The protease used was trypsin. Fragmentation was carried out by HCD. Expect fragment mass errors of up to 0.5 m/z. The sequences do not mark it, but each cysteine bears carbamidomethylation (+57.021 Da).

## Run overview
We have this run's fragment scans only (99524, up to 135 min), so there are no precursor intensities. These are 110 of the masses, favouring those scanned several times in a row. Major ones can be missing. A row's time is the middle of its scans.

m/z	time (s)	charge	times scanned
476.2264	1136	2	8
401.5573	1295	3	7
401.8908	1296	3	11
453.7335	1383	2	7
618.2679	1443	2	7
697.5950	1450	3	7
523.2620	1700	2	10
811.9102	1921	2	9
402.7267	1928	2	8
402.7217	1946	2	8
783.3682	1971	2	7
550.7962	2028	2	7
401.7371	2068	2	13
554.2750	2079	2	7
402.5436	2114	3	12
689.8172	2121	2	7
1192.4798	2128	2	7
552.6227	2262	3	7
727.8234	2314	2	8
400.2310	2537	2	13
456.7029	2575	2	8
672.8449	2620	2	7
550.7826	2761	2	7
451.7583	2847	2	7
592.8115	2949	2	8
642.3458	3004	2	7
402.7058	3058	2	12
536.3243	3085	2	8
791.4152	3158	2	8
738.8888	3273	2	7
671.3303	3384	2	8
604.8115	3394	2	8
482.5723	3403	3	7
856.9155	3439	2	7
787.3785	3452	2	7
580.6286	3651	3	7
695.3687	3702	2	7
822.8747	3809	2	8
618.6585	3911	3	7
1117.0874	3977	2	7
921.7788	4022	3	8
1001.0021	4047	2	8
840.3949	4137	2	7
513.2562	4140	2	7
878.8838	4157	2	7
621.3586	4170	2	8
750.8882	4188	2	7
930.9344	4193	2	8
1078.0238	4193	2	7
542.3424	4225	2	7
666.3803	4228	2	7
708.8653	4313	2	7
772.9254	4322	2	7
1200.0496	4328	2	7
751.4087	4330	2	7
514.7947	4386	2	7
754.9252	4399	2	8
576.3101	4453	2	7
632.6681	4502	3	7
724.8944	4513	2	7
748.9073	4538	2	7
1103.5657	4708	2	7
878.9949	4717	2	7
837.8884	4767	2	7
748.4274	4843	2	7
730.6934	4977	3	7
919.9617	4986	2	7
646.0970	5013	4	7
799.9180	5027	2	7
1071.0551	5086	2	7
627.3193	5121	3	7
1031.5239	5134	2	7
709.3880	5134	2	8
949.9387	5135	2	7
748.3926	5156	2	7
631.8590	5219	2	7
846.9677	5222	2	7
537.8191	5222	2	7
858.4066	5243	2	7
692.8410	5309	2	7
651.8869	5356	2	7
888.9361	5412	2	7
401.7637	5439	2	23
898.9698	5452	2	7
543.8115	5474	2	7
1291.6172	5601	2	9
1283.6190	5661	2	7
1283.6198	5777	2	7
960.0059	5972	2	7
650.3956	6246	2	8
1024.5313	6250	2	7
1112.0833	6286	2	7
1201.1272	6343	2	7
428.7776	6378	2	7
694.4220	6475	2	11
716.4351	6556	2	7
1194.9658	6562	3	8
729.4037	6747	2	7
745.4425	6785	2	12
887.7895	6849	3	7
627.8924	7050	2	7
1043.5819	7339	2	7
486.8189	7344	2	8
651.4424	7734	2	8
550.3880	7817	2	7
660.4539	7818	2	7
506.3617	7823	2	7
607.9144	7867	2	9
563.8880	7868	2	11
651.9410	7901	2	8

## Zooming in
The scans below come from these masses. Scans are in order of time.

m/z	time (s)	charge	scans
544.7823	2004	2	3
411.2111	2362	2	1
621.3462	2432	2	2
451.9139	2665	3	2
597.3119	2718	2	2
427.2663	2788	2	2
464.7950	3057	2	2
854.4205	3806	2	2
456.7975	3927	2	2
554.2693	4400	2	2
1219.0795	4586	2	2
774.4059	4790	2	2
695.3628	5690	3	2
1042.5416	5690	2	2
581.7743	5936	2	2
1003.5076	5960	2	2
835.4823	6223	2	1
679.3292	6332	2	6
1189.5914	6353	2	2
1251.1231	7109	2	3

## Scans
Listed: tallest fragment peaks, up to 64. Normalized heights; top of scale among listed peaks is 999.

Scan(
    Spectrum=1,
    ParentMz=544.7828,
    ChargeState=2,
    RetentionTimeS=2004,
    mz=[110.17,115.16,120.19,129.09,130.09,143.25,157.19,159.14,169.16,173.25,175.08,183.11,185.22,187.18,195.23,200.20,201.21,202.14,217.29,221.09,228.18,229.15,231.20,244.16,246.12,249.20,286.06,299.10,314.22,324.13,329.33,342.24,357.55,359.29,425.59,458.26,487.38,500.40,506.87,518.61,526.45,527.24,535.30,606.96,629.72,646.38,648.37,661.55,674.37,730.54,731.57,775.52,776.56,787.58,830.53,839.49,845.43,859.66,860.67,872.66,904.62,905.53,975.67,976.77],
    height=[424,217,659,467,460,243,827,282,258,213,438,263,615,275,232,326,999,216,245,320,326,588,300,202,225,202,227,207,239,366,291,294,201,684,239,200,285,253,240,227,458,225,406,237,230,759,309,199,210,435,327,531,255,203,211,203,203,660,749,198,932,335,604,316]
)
Putative IDs:
1) LAEETGEIAR (firm)
Ion assignments: y1 175.08 | y2 246.12 | y3 359.29 | y6 646.38 | y6^2+ 324.13 | y7 775.52 | y8 904.62 | y9 975.67 | b2 185.22 | b3 314.22 | b7 730.54 | y2-H2O 228.18 | y3-NH3 342.24 | a2 or y1-H2O 157.19 | y7 isotope 776.56 | y8 isotope 905.53 | y9 isotope 976.77

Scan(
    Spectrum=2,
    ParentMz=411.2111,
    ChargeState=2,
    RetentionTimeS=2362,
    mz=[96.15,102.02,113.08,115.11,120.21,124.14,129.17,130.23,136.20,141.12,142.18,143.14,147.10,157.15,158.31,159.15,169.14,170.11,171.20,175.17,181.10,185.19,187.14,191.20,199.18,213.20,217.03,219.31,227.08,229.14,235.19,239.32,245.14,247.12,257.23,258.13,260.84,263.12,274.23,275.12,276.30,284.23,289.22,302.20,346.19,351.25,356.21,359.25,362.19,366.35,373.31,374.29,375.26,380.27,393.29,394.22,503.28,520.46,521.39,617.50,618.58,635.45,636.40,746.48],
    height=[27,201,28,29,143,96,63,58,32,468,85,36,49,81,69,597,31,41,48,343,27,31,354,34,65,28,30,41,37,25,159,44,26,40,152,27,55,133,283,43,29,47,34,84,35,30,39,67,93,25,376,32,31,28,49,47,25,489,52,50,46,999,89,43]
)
Putative IDs:
1) GEDFVVR (firm)
Ion assignments: y1 175.17 | y2 274.23 | y3 373.31 | y4 520.46 | y5 635.45 | b2 187.14 | b3 302.20 | y1-H2O 157.15 | y2-NH3 257.23 | y6-H2O 746.48 | b2-H2O 169.14 | b3-H2O 284.23 | a2 159.15 | immonium F 120.21 | y3 isotope 374.29 | y4 isotope 521.39 | y5 isotope 636.40

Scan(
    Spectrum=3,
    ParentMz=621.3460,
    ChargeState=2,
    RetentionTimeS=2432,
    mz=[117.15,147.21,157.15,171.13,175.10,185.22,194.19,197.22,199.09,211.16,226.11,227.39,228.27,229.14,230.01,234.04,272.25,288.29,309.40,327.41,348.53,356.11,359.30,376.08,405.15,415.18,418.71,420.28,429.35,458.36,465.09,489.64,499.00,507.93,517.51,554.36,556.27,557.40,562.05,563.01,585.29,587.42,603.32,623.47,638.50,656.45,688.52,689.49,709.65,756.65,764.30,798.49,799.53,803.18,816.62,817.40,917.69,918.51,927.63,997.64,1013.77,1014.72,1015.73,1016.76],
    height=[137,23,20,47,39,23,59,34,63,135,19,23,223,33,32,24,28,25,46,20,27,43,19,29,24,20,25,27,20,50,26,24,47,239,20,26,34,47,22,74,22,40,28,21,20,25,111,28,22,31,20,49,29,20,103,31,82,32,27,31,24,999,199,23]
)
Putative IDs:
1) VQPTQTEVALR (firm)
Ion assignments: y1 175.10 | y2 288.29 | y3 359.30 | y4 458.36 | y5 587.42 | y6 688.52 | y7 816.62 | y8 917.69 | y9 1014.72 | y9^2+ 507.93 | b2 228.27 | b5 554.36 | y1-H2O 157.15 | y7-H2O 798.49 | y9-NH3 997.64 | b2-NH3 211.16 | b6-NH3 638.50 | y6 isotope 689.49 | y8 isotope 918.51 | y9 isotope 1015.73

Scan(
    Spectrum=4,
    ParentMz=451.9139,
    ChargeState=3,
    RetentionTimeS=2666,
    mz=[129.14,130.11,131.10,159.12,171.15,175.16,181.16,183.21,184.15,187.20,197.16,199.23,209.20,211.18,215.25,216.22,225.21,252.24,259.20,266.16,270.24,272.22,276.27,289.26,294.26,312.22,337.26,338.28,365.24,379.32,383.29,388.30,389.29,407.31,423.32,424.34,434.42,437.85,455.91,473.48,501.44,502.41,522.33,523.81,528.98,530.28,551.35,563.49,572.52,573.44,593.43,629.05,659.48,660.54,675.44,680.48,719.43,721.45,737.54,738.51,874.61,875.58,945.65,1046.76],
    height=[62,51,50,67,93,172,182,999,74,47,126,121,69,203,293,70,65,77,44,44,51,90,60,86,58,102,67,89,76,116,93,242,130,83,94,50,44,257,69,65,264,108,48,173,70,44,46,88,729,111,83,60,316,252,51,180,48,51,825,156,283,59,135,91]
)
Putative IDs:
1) PLPTAHGSAVFTR (firm)
Ion assignments: y1 175.16 | y2 276.27 | y3 423.32 | y4 522.33 | y5 593.43 | y6 680.48 | y7 737.54 | y8 874.61 | y8^2+ 437.85 | y9 945.65 | y9^2+ 473.48 | y10 1046.76 | y10^2+ 523.81 | y11^2+ 572.52 | y12^2+ 629.05 | b2 211.18 | y2-NH3 259.20 | y7-H2O 719.43 | y11-H2O^2+ 563.49 | a2 183.21 | y7 isotope 738.51 | y8 isotope 875.58

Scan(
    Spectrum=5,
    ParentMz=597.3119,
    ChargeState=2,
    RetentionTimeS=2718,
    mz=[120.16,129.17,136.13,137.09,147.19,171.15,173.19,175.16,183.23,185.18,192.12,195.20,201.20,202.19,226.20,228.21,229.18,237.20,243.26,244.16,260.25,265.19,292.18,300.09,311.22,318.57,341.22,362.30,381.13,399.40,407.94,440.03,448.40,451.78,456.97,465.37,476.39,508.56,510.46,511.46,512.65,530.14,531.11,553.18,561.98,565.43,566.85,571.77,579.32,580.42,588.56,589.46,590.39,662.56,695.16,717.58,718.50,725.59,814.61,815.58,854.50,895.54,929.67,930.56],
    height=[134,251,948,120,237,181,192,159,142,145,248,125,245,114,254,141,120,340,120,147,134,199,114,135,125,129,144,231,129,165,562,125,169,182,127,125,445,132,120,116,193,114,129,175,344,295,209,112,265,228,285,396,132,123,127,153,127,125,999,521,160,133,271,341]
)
Putative IDs:
1) YTDPQLTTVR (firm)
Ion assignments: y1 175.16 | y4 476.39 | y5 589.46 | y6 717.58 | y7 814.61 | y7^2+ 407.94 | y8 929.67 | y8^2+ 465.37 | b2 265.19 | b3-H2O 362.30 | a2 237.20 | precursor-H2O^2+ 588.56 | y5 isotope 590.39 | y7 isotope 815.58

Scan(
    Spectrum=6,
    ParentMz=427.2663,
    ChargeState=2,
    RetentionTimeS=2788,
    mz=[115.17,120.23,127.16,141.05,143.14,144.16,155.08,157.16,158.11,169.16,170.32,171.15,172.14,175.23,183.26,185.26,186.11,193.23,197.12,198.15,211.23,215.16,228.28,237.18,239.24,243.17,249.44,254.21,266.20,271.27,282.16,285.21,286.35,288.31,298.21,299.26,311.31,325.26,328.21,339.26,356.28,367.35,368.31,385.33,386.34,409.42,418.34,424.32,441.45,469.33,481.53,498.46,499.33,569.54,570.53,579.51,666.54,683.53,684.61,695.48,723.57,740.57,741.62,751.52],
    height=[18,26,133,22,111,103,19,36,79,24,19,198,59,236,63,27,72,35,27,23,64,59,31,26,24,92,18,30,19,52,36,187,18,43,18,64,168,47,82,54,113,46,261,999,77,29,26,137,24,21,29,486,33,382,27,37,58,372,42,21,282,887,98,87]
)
Putative IDs:
1) LGNALPLR (firm)
Ion assignments: y1 175.23 | y2 288.31 | y3 385.33 | y4 498.46 | y5 569.54 | y6 683.53 | y7 740.57 | b2 171.15 | b3 285.21 | b4 356.28 | b5 469.33 | y1-H2O 157.16 | y2-NH3 271.27 | y3-H2O 367.35 | y3-NH3 368.31 | y6-NH3 666.54 | y7-NH3 723.57 | b4-NH3 339.26 | a2 143.14 | y3 isotope 386.34 | y4 isotope 499.33 | y5 isotope 570.53 | y6 isotope 684.61 | y7 isotope 741.62

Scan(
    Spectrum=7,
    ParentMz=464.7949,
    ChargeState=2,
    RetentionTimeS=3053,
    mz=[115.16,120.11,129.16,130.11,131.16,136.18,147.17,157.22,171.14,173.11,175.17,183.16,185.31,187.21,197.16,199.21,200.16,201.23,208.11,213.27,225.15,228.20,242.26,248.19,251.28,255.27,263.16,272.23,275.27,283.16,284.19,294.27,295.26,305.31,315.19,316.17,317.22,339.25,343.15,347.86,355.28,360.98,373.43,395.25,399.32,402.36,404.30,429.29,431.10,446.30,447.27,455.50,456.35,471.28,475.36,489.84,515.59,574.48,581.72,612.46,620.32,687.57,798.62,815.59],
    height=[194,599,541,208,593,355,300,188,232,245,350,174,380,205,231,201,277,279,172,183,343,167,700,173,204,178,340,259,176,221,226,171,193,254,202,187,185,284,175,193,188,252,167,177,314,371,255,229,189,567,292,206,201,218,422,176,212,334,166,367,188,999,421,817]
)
Putative IDs:
1) LQLVAVGTK (firm)
Ion assignments: y1 147.17 | y2 248.19 | y3 305.31 | y4 404.30 | y5 475.36 | y6 574.48 | y7 687.57 | y8 815.59 | b2 242.26 | b3 355.28 | y1-H2O 129.16

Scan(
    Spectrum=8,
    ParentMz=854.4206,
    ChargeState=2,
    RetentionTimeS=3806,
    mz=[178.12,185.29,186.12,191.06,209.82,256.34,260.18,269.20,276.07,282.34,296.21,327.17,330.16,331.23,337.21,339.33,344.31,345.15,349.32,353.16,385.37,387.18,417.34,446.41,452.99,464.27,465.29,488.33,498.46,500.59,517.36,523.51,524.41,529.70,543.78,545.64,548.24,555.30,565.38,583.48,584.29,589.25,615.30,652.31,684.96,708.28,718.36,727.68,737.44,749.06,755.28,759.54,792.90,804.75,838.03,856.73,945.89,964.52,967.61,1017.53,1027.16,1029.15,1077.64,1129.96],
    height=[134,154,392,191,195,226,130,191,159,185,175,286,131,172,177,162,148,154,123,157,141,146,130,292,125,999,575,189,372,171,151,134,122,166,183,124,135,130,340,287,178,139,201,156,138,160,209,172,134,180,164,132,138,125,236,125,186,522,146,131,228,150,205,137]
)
Putative IDs:
1) GQYGPGALDGQTVPGYK (good)
Ion assignments: y4 464.27 | y9 964.52 | y10 1077.64 | b2 186.12 | b3-H2O 331.23 | b3 or y3-H2O 349.32

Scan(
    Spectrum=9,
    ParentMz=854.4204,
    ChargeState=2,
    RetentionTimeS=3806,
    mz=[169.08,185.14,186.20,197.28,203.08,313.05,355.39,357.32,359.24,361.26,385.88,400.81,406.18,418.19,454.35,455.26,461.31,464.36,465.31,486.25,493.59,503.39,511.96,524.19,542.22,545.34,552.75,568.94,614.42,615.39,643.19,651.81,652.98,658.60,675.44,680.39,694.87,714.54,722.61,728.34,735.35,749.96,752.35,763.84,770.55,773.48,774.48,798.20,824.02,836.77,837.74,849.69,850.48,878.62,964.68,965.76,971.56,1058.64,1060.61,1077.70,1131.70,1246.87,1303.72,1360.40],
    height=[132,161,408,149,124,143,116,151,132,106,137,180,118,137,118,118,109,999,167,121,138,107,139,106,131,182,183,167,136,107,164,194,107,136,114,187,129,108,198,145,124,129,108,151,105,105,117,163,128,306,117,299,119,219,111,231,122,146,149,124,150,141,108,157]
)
Same precursor as scan 8 and at about the same time. Shared peaks include scan 8's b2, y4, y9 and y10.
Putative IDs:
1) GQYGPGALDGQTVPGYK (firm)
Ion assignments: y4 464.36 | y8 849.69 | y9 964.68 | y10 1077.70 | y14^2+ 680.39 | b2 186.20 | b4 406.18 | b5 503.39 | y5-H2O 545.34 | y7-H2O 774.48 | y10-NH3 1060.61 | b2-NH3 169.08 | b5-NH3 486.25 | b6-H2O 542.22 | b7-NH3 614.42 | y4 isotope 465.31

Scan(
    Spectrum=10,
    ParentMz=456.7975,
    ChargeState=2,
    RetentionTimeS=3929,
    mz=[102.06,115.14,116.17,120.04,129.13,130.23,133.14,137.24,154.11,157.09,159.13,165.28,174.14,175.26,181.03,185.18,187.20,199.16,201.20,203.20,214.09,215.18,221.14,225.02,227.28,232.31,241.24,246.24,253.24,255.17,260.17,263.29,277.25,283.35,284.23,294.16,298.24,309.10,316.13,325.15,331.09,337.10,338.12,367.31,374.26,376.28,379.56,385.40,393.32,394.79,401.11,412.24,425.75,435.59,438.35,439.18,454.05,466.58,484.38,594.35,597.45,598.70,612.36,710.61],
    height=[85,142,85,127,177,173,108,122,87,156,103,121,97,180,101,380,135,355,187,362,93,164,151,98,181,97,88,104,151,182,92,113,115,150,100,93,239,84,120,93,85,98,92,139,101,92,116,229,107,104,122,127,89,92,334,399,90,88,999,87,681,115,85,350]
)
Putative IDs:
1) TTLIVLPR (firm)
Ion assignments: y3 385.40 | y4 484.38 | y5 597.45 | y6 710.61 | b2 203.20 | y3-H2O 367.31 | b2-H2O 185.18 | b3-H2O 298.24 | y1 or a2 175.26

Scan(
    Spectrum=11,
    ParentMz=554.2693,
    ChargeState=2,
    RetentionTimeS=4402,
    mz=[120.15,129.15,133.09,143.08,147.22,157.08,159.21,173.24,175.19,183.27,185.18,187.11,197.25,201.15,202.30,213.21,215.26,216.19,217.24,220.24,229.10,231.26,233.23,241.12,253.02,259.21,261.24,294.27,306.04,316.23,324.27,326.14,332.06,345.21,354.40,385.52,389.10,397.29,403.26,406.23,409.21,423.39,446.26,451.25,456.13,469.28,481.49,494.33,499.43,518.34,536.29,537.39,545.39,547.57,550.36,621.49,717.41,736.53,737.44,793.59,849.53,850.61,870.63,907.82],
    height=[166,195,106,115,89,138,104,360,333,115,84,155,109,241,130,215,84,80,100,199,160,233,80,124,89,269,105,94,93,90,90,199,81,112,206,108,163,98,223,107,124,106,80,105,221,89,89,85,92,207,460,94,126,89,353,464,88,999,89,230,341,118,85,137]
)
Putative IDs:
1) EEIDAFLDR (firm)
Ion assignments: y1 175.19 | y3 403.26 | y4 550.36 | y5 621.49 | y6 736.53 | y7 849.53 | b2 259.21 | b2-H2O 241.12 | b4-H2O 469.28 | a2 231.26 | precursor-H2O^2+ 545.39 | immonium F 120.15 | y6 isotope 737.44 | y7 isotope 850.61

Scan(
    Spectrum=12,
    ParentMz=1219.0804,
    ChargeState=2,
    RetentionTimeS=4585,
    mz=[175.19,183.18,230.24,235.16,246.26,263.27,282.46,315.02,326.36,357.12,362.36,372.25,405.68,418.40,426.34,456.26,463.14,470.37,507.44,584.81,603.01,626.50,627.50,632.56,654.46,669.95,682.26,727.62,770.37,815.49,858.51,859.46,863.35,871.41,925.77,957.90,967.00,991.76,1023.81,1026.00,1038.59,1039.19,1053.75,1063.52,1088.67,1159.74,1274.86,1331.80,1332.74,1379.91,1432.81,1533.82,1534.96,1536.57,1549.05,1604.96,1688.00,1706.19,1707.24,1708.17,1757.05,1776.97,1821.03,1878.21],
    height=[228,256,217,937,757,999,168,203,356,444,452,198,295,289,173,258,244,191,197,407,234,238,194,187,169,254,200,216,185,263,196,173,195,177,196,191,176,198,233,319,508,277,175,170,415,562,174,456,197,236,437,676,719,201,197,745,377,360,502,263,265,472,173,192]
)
Putative IDs:
1) VYVPTTATATTGDFSGSVTYGDAR (firm)
Ion assignments: y1 175.19 | y2 246.26 | y4 418.40 | y9 925.77 | y11 1159.74 | y12 1274.86 | y13 1331.80 | y14 1432.81 | y15 1533.82 | y16 1604.96 | y18 1776.97 | y19 1878.21 | y21^2+ 1038.59 | b2 263.27 | b3 362.36 | b8-H2O 815.49 | a2 235.16 | y13 isotope 1332.74 | y15 isotope 1534.96

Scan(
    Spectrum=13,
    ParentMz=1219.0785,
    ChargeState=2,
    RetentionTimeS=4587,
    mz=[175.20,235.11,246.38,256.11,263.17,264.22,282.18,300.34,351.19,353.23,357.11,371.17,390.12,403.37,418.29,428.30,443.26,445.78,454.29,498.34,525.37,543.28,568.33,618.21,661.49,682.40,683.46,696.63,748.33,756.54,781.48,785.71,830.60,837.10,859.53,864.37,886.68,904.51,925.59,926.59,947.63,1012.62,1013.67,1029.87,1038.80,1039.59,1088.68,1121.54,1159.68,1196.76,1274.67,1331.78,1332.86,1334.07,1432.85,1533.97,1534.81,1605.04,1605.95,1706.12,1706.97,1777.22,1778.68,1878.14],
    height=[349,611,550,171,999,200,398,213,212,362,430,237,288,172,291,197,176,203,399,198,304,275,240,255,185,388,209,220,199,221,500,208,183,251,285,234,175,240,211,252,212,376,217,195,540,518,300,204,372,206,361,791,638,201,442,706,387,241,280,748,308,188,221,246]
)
The same precursor as scan 12 and at about the same time. Shared peaks include that scan's y11, y12, y13, y14, y15, y16, y19 and y21^2+.
Putative IDs:
1) VYVPTTATATTGDFSGSVTYGDAR (firm)
Ion assignments: y1 175.20 | y2 246.38 | y4 418.29 | y6 682.40 | y7 781.48 | y9 925.59 | y10 1012.62 | y11 1159.68 | y12 1274.67 | y13 1331.78 | y14 1432.85 | y15 1533.97 | y16 1605.04 | y19 1878.14 | y21^2+ 1038.80 | b2 263.17 | b6 661.49 | b9 904.51 | b9-H2O 886.68 | y6 isotope 683.46 | y10 isotope 1013.67 | y13 isotope 1332.86 | y15 isotope 1534.81 | y16 isotope 1605.95

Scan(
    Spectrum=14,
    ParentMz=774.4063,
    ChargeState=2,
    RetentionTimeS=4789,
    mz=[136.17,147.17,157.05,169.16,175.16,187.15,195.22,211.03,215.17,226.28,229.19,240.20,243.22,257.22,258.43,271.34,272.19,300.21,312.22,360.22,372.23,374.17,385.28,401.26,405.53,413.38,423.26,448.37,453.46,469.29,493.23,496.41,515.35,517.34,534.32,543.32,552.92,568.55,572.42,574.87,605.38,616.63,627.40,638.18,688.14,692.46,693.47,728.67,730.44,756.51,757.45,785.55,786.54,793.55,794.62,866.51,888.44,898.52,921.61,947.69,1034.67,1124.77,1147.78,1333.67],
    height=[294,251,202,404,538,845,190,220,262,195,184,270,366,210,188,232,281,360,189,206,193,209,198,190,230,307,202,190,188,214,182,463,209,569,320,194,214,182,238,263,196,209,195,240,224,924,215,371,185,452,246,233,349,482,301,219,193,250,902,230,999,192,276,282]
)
Putative IDs:
1) TLGELLQTPEYAGR (firm)
Ion assignments: y1 175.16 | y6 692.46 | y7 793.55 | y8 921.61 | y9 1034.67 | y10 1147.78 | y12 1333.67 | b2 215.17 | b3 272.19 | b4 401.26 | b6 627.40 | y4-H2O 448.37 | b5-H2O 496.41 | a2 187.15 | immonium Y 136.17 | y6 isotope 693.47 | y7 isotope 794.62

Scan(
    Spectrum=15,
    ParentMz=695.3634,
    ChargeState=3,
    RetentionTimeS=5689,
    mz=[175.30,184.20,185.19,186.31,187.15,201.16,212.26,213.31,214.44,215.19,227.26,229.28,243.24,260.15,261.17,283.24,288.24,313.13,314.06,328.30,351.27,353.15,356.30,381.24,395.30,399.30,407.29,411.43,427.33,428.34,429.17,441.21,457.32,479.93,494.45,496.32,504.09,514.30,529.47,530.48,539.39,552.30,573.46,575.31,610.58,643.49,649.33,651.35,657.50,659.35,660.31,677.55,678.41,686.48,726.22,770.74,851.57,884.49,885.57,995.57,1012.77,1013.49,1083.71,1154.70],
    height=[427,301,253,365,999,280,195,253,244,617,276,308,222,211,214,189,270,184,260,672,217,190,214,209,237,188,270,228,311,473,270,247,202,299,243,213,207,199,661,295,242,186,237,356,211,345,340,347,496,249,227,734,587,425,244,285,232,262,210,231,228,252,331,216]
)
Putative IDs:
1) DVLVSTEWAAQNLQTPGVR (firm)
Ion assignments: y1 175.30 | y4 428.34 | y5 529.47 | y6 657.50 | y8 884.49 | y9 1012.77 | y10 1083.71 | y11 1154.70 | b2 215.19 | b3 328.30 | b4 427.33 | b5 514.30 | b5-H2O 496.32 | a2 187.15 | y5 isotope 530.48

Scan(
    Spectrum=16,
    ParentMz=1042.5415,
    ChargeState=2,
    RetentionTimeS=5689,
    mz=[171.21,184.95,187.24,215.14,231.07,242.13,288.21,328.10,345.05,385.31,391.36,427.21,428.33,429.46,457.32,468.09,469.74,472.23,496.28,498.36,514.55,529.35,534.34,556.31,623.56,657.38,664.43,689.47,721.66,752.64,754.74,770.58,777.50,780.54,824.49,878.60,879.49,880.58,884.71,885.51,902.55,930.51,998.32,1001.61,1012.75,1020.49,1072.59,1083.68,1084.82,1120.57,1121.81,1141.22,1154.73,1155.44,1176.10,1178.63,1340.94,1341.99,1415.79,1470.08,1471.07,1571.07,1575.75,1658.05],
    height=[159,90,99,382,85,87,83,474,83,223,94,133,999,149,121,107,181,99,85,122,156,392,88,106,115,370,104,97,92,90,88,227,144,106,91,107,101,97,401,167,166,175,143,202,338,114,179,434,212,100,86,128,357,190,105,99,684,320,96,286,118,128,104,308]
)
The same neutral mass as scan 15, in a different charge state and at about the same time. Shared peaks include scan 15's b5, y4, y5, y6, y8, y9, y10 and y11.
Putative IDs:
1) DVLVSTEWAAQNLQTPGVR (firm)
Ion assignments: y4 428.33 | y5 529.35 | y6 657.38 | y7 770.58 | y8 884.71 | y9 1012.75 | y10 1083.68 | y11 1154.73 | y12 1340.94 | y13 1470.08 | y14 1571.07 | y15 1658.05 | b2 215.14 | b3 328.10 | b4 427.21 | b5 514.55 | b8 930.51 | b9 1001.61 | b10 1072.59 | y7-H2O 752.64 | b5-H2O 496.28 | a2 187.24 | a8 902.55 | y4 isotope 429.46 | y8 isotope 885.51 | y10 isotope 1084.82 | y12 isotope 1341.99 | y13 isotope 1471.07

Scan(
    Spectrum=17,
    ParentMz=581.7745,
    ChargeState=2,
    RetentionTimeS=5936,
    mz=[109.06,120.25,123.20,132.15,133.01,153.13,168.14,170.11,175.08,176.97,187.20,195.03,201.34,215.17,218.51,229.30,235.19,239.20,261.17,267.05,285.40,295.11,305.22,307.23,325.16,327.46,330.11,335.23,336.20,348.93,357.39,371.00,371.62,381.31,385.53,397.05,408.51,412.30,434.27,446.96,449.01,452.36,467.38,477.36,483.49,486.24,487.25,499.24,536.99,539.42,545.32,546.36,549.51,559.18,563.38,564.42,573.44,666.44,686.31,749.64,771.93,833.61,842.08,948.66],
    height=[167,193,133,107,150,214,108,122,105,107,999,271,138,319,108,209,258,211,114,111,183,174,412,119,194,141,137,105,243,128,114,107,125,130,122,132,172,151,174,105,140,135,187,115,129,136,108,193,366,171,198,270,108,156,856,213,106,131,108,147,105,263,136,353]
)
Putative IDs:
1) DVDFFSFTGK (firm)
Ion assignments: y3 305.22 | y4 452.36 | y5 539.42 | y6 686.31 | y7 833.61 | y8 948.66 | b2 215.17 | b3 330.11 | b4 477.36 | a2 187.20 | immonium F 120.25

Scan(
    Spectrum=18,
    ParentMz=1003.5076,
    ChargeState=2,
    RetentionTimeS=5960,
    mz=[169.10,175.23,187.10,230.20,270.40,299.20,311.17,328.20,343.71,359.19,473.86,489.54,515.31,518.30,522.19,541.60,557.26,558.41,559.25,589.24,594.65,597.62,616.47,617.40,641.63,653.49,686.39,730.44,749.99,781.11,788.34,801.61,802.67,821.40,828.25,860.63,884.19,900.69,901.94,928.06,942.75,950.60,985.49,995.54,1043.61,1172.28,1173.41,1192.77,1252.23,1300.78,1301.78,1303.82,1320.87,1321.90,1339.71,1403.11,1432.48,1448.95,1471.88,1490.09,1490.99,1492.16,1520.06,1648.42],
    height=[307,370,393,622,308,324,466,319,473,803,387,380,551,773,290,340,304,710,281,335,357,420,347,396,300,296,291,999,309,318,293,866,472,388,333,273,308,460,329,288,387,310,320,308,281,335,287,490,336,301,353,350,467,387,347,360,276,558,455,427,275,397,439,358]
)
Putative IDs:
1) TQEQAQQEYVALVEELK (firm)
Ion assignments: y4 518.30 | y5 617.40 | y6 730.44 | y7 801.61 | y8 900.69 | y10 1192.77 | y11 1320.87 | y12 1448.95 | y13 1520.06 | b2 230.20 | b3 359.19 | b5 558.41 | b6 686.39 | b5 isotope 559.25 | y7 isotope 802.67 | y11 isotope 1321.90

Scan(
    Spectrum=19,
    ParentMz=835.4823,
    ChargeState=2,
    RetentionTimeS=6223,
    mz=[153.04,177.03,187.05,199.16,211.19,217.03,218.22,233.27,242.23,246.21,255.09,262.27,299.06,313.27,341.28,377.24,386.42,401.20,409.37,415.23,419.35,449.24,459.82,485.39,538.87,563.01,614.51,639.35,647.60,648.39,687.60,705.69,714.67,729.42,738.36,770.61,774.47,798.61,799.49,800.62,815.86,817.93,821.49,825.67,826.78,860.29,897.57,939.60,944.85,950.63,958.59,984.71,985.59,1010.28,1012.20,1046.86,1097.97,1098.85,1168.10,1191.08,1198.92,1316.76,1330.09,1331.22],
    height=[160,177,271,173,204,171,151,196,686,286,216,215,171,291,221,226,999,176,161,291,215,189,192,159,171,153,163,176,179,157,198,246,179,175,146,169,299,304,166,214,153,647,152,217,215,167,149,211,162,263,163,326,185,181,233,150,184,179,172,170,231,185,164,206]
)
Putative IDs:
1) AGLVMTDAIVTLVPAAK (firm)
Ion assignments: y2 218.22 | y4 386.42 | y5 485.39 | y8 798.61 | y12 1198.92 | b3 242.23 | b4 341.28 | a4 313.27 | y8 isotope 799.49

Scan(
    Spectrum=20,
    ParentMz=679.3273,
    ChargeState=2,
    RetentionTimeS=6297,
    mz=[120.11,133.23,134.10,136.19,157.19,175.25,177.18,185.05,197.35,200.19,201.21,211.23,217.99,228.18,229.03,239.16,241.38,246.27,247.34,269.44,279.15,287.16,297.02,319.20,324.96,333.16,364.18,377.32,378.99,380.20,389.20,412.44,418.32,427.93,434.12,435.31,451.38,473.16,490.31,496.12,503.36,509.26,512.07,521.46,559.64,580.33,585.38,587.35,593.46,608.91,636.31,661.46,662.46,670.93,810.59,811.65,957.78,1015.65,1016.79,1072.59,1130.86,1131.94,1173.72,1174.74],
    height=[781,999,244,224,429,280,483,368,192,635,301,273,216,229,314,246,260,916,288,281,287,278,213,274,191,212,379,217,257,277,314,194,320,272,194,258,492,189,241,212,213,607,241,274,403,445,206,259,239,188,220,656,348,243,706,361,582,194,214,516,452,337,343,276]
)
Putative IDs:
1) ALTDFMVEFER (good)
Ion assignments: y1 175.25 | y3 451.38 | y4 580.33 | y6 810.59 | y7 957.78 | y8 1072.59 | y9 1173.72 | y9^2+ 587.35 | b2 185.05 | a2 or y1-H2O 157.19 | immonium F 120.11 | y6 isotope 811.65 | y9 isotope 1174.74

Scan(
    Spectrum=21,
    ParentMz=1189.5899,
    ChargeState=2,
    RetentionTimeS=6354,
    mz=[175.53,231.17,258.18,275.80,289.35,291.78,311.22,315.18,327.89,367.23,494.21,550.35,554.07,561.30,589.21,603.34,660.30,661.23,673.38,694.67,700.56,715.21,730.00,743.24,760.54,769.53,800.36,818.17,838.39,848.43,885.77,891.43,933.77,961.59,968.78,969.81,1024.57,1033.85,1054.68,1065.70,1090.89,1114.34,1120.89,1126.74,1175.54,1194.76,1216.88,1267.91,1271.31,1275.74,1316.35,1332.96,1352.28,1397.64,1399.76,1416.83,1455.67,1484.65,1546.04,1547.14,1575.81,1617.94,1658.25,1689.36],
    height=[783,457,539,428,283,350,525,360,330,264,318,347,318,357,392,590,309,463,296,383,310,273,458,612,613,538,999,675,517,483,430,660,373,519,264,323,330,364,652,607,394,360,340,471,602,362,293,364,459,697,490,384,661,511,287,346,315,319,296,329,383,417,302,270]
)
Putative IDs:
1) FVSTN[Deamidated]GNLEVILEGEDVSGEIR (fair)
2) FVSTNGN[Deamidated]LEVILEGEDVSGEIR (speculative)
These differ only in where the modification sits.
Ion assignments for the first candidate: y5 561.30 | y6 660.30 | y9 961.59 | b5 550.35 | b11 1175.54 | b6-H2O 589.21 | b13-H2O 1399.76

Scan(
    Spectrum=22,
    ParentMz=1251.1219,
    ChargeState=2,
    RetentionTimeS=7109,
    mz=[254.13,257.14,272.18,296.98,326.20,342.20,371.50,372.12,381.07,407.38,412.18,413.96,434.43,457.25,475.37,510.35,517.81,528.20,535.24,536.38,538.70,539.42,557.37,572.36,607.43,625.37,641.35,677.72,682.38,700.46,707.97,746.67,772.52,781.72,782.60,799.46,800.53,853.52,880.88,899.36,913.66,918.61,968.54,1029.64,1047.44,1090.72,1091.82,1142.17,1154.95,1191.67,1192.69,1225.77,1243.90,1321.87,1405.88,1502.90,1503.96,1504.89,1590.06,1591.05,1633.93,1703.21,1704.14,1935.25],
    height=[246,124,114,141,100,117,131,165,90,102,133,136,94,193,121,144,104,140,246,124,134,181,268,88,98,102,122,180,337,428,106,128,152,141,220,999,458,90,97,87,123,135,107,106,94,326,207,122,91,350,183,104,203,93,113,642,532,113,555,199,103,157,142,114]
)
Putative IDs:
1) [Acetyl]-TQGQDQVLSPLTTPDEVDQFLK (firm)
Ion assignments: y3 407.38 | y4 535.24 | y9 1090.72 | y10 1191.67 | y12 1405.88 | y13 1502.90 | y14 1590.06 | y15 1703.21 | b2 272.18 | b4 457.25 | b5 572.36 | b6 700.46 | b7 799.46 | b2-H2O 254.13 | b6-H2O 682.38 | b7-NH3 782.60 | b7 isotope 800.53 | y9 isotope 1091.82 | y13 isotope 1503.96 | y14 isotope 1591.05 | y15 isotope 1704.14

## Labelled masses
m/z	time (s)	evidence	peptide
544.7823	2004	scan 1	LAEETGEIAR
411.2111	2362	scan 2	GEDFVVR
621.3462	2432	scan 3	VQPTQTEVALR
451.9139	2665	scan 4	PLPTAHGSAVFTR
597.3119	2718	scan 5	YTDPQLTTVR
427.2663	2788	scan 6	LGNALPLR
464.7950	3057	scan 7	LQLVAVGTK
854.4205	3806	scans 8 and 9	GQYGPGALDGQTVPGYK
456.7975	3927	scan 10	TTLIVLPR
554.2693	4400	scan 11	EEIDAFLDR
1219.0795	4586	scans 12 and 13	VYVPTTATATTGDFSGSVTYGDAR
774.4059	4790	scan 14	TLGELLQTPEYAGR
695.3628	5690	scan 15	DVLVSTEWAAQNLQTPGVR
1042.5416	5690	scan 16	DVLVSTEWAAQNLQTPGVR
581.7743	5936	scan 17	DVDFFSFTGK
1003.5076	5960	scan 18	TQEQAQQEYVALVEELK
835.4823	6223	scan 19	AGLVMTDAIVTLVPAAK
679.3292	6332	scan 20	ALTDFMVEFER
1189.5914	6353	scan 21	FVSTN[Deamidated]GNLEVILEGEDVSGEIR (uncertain)
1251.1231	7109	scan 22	[Acetyl]-TQGQDQVLSPLTTPDEVDQFLK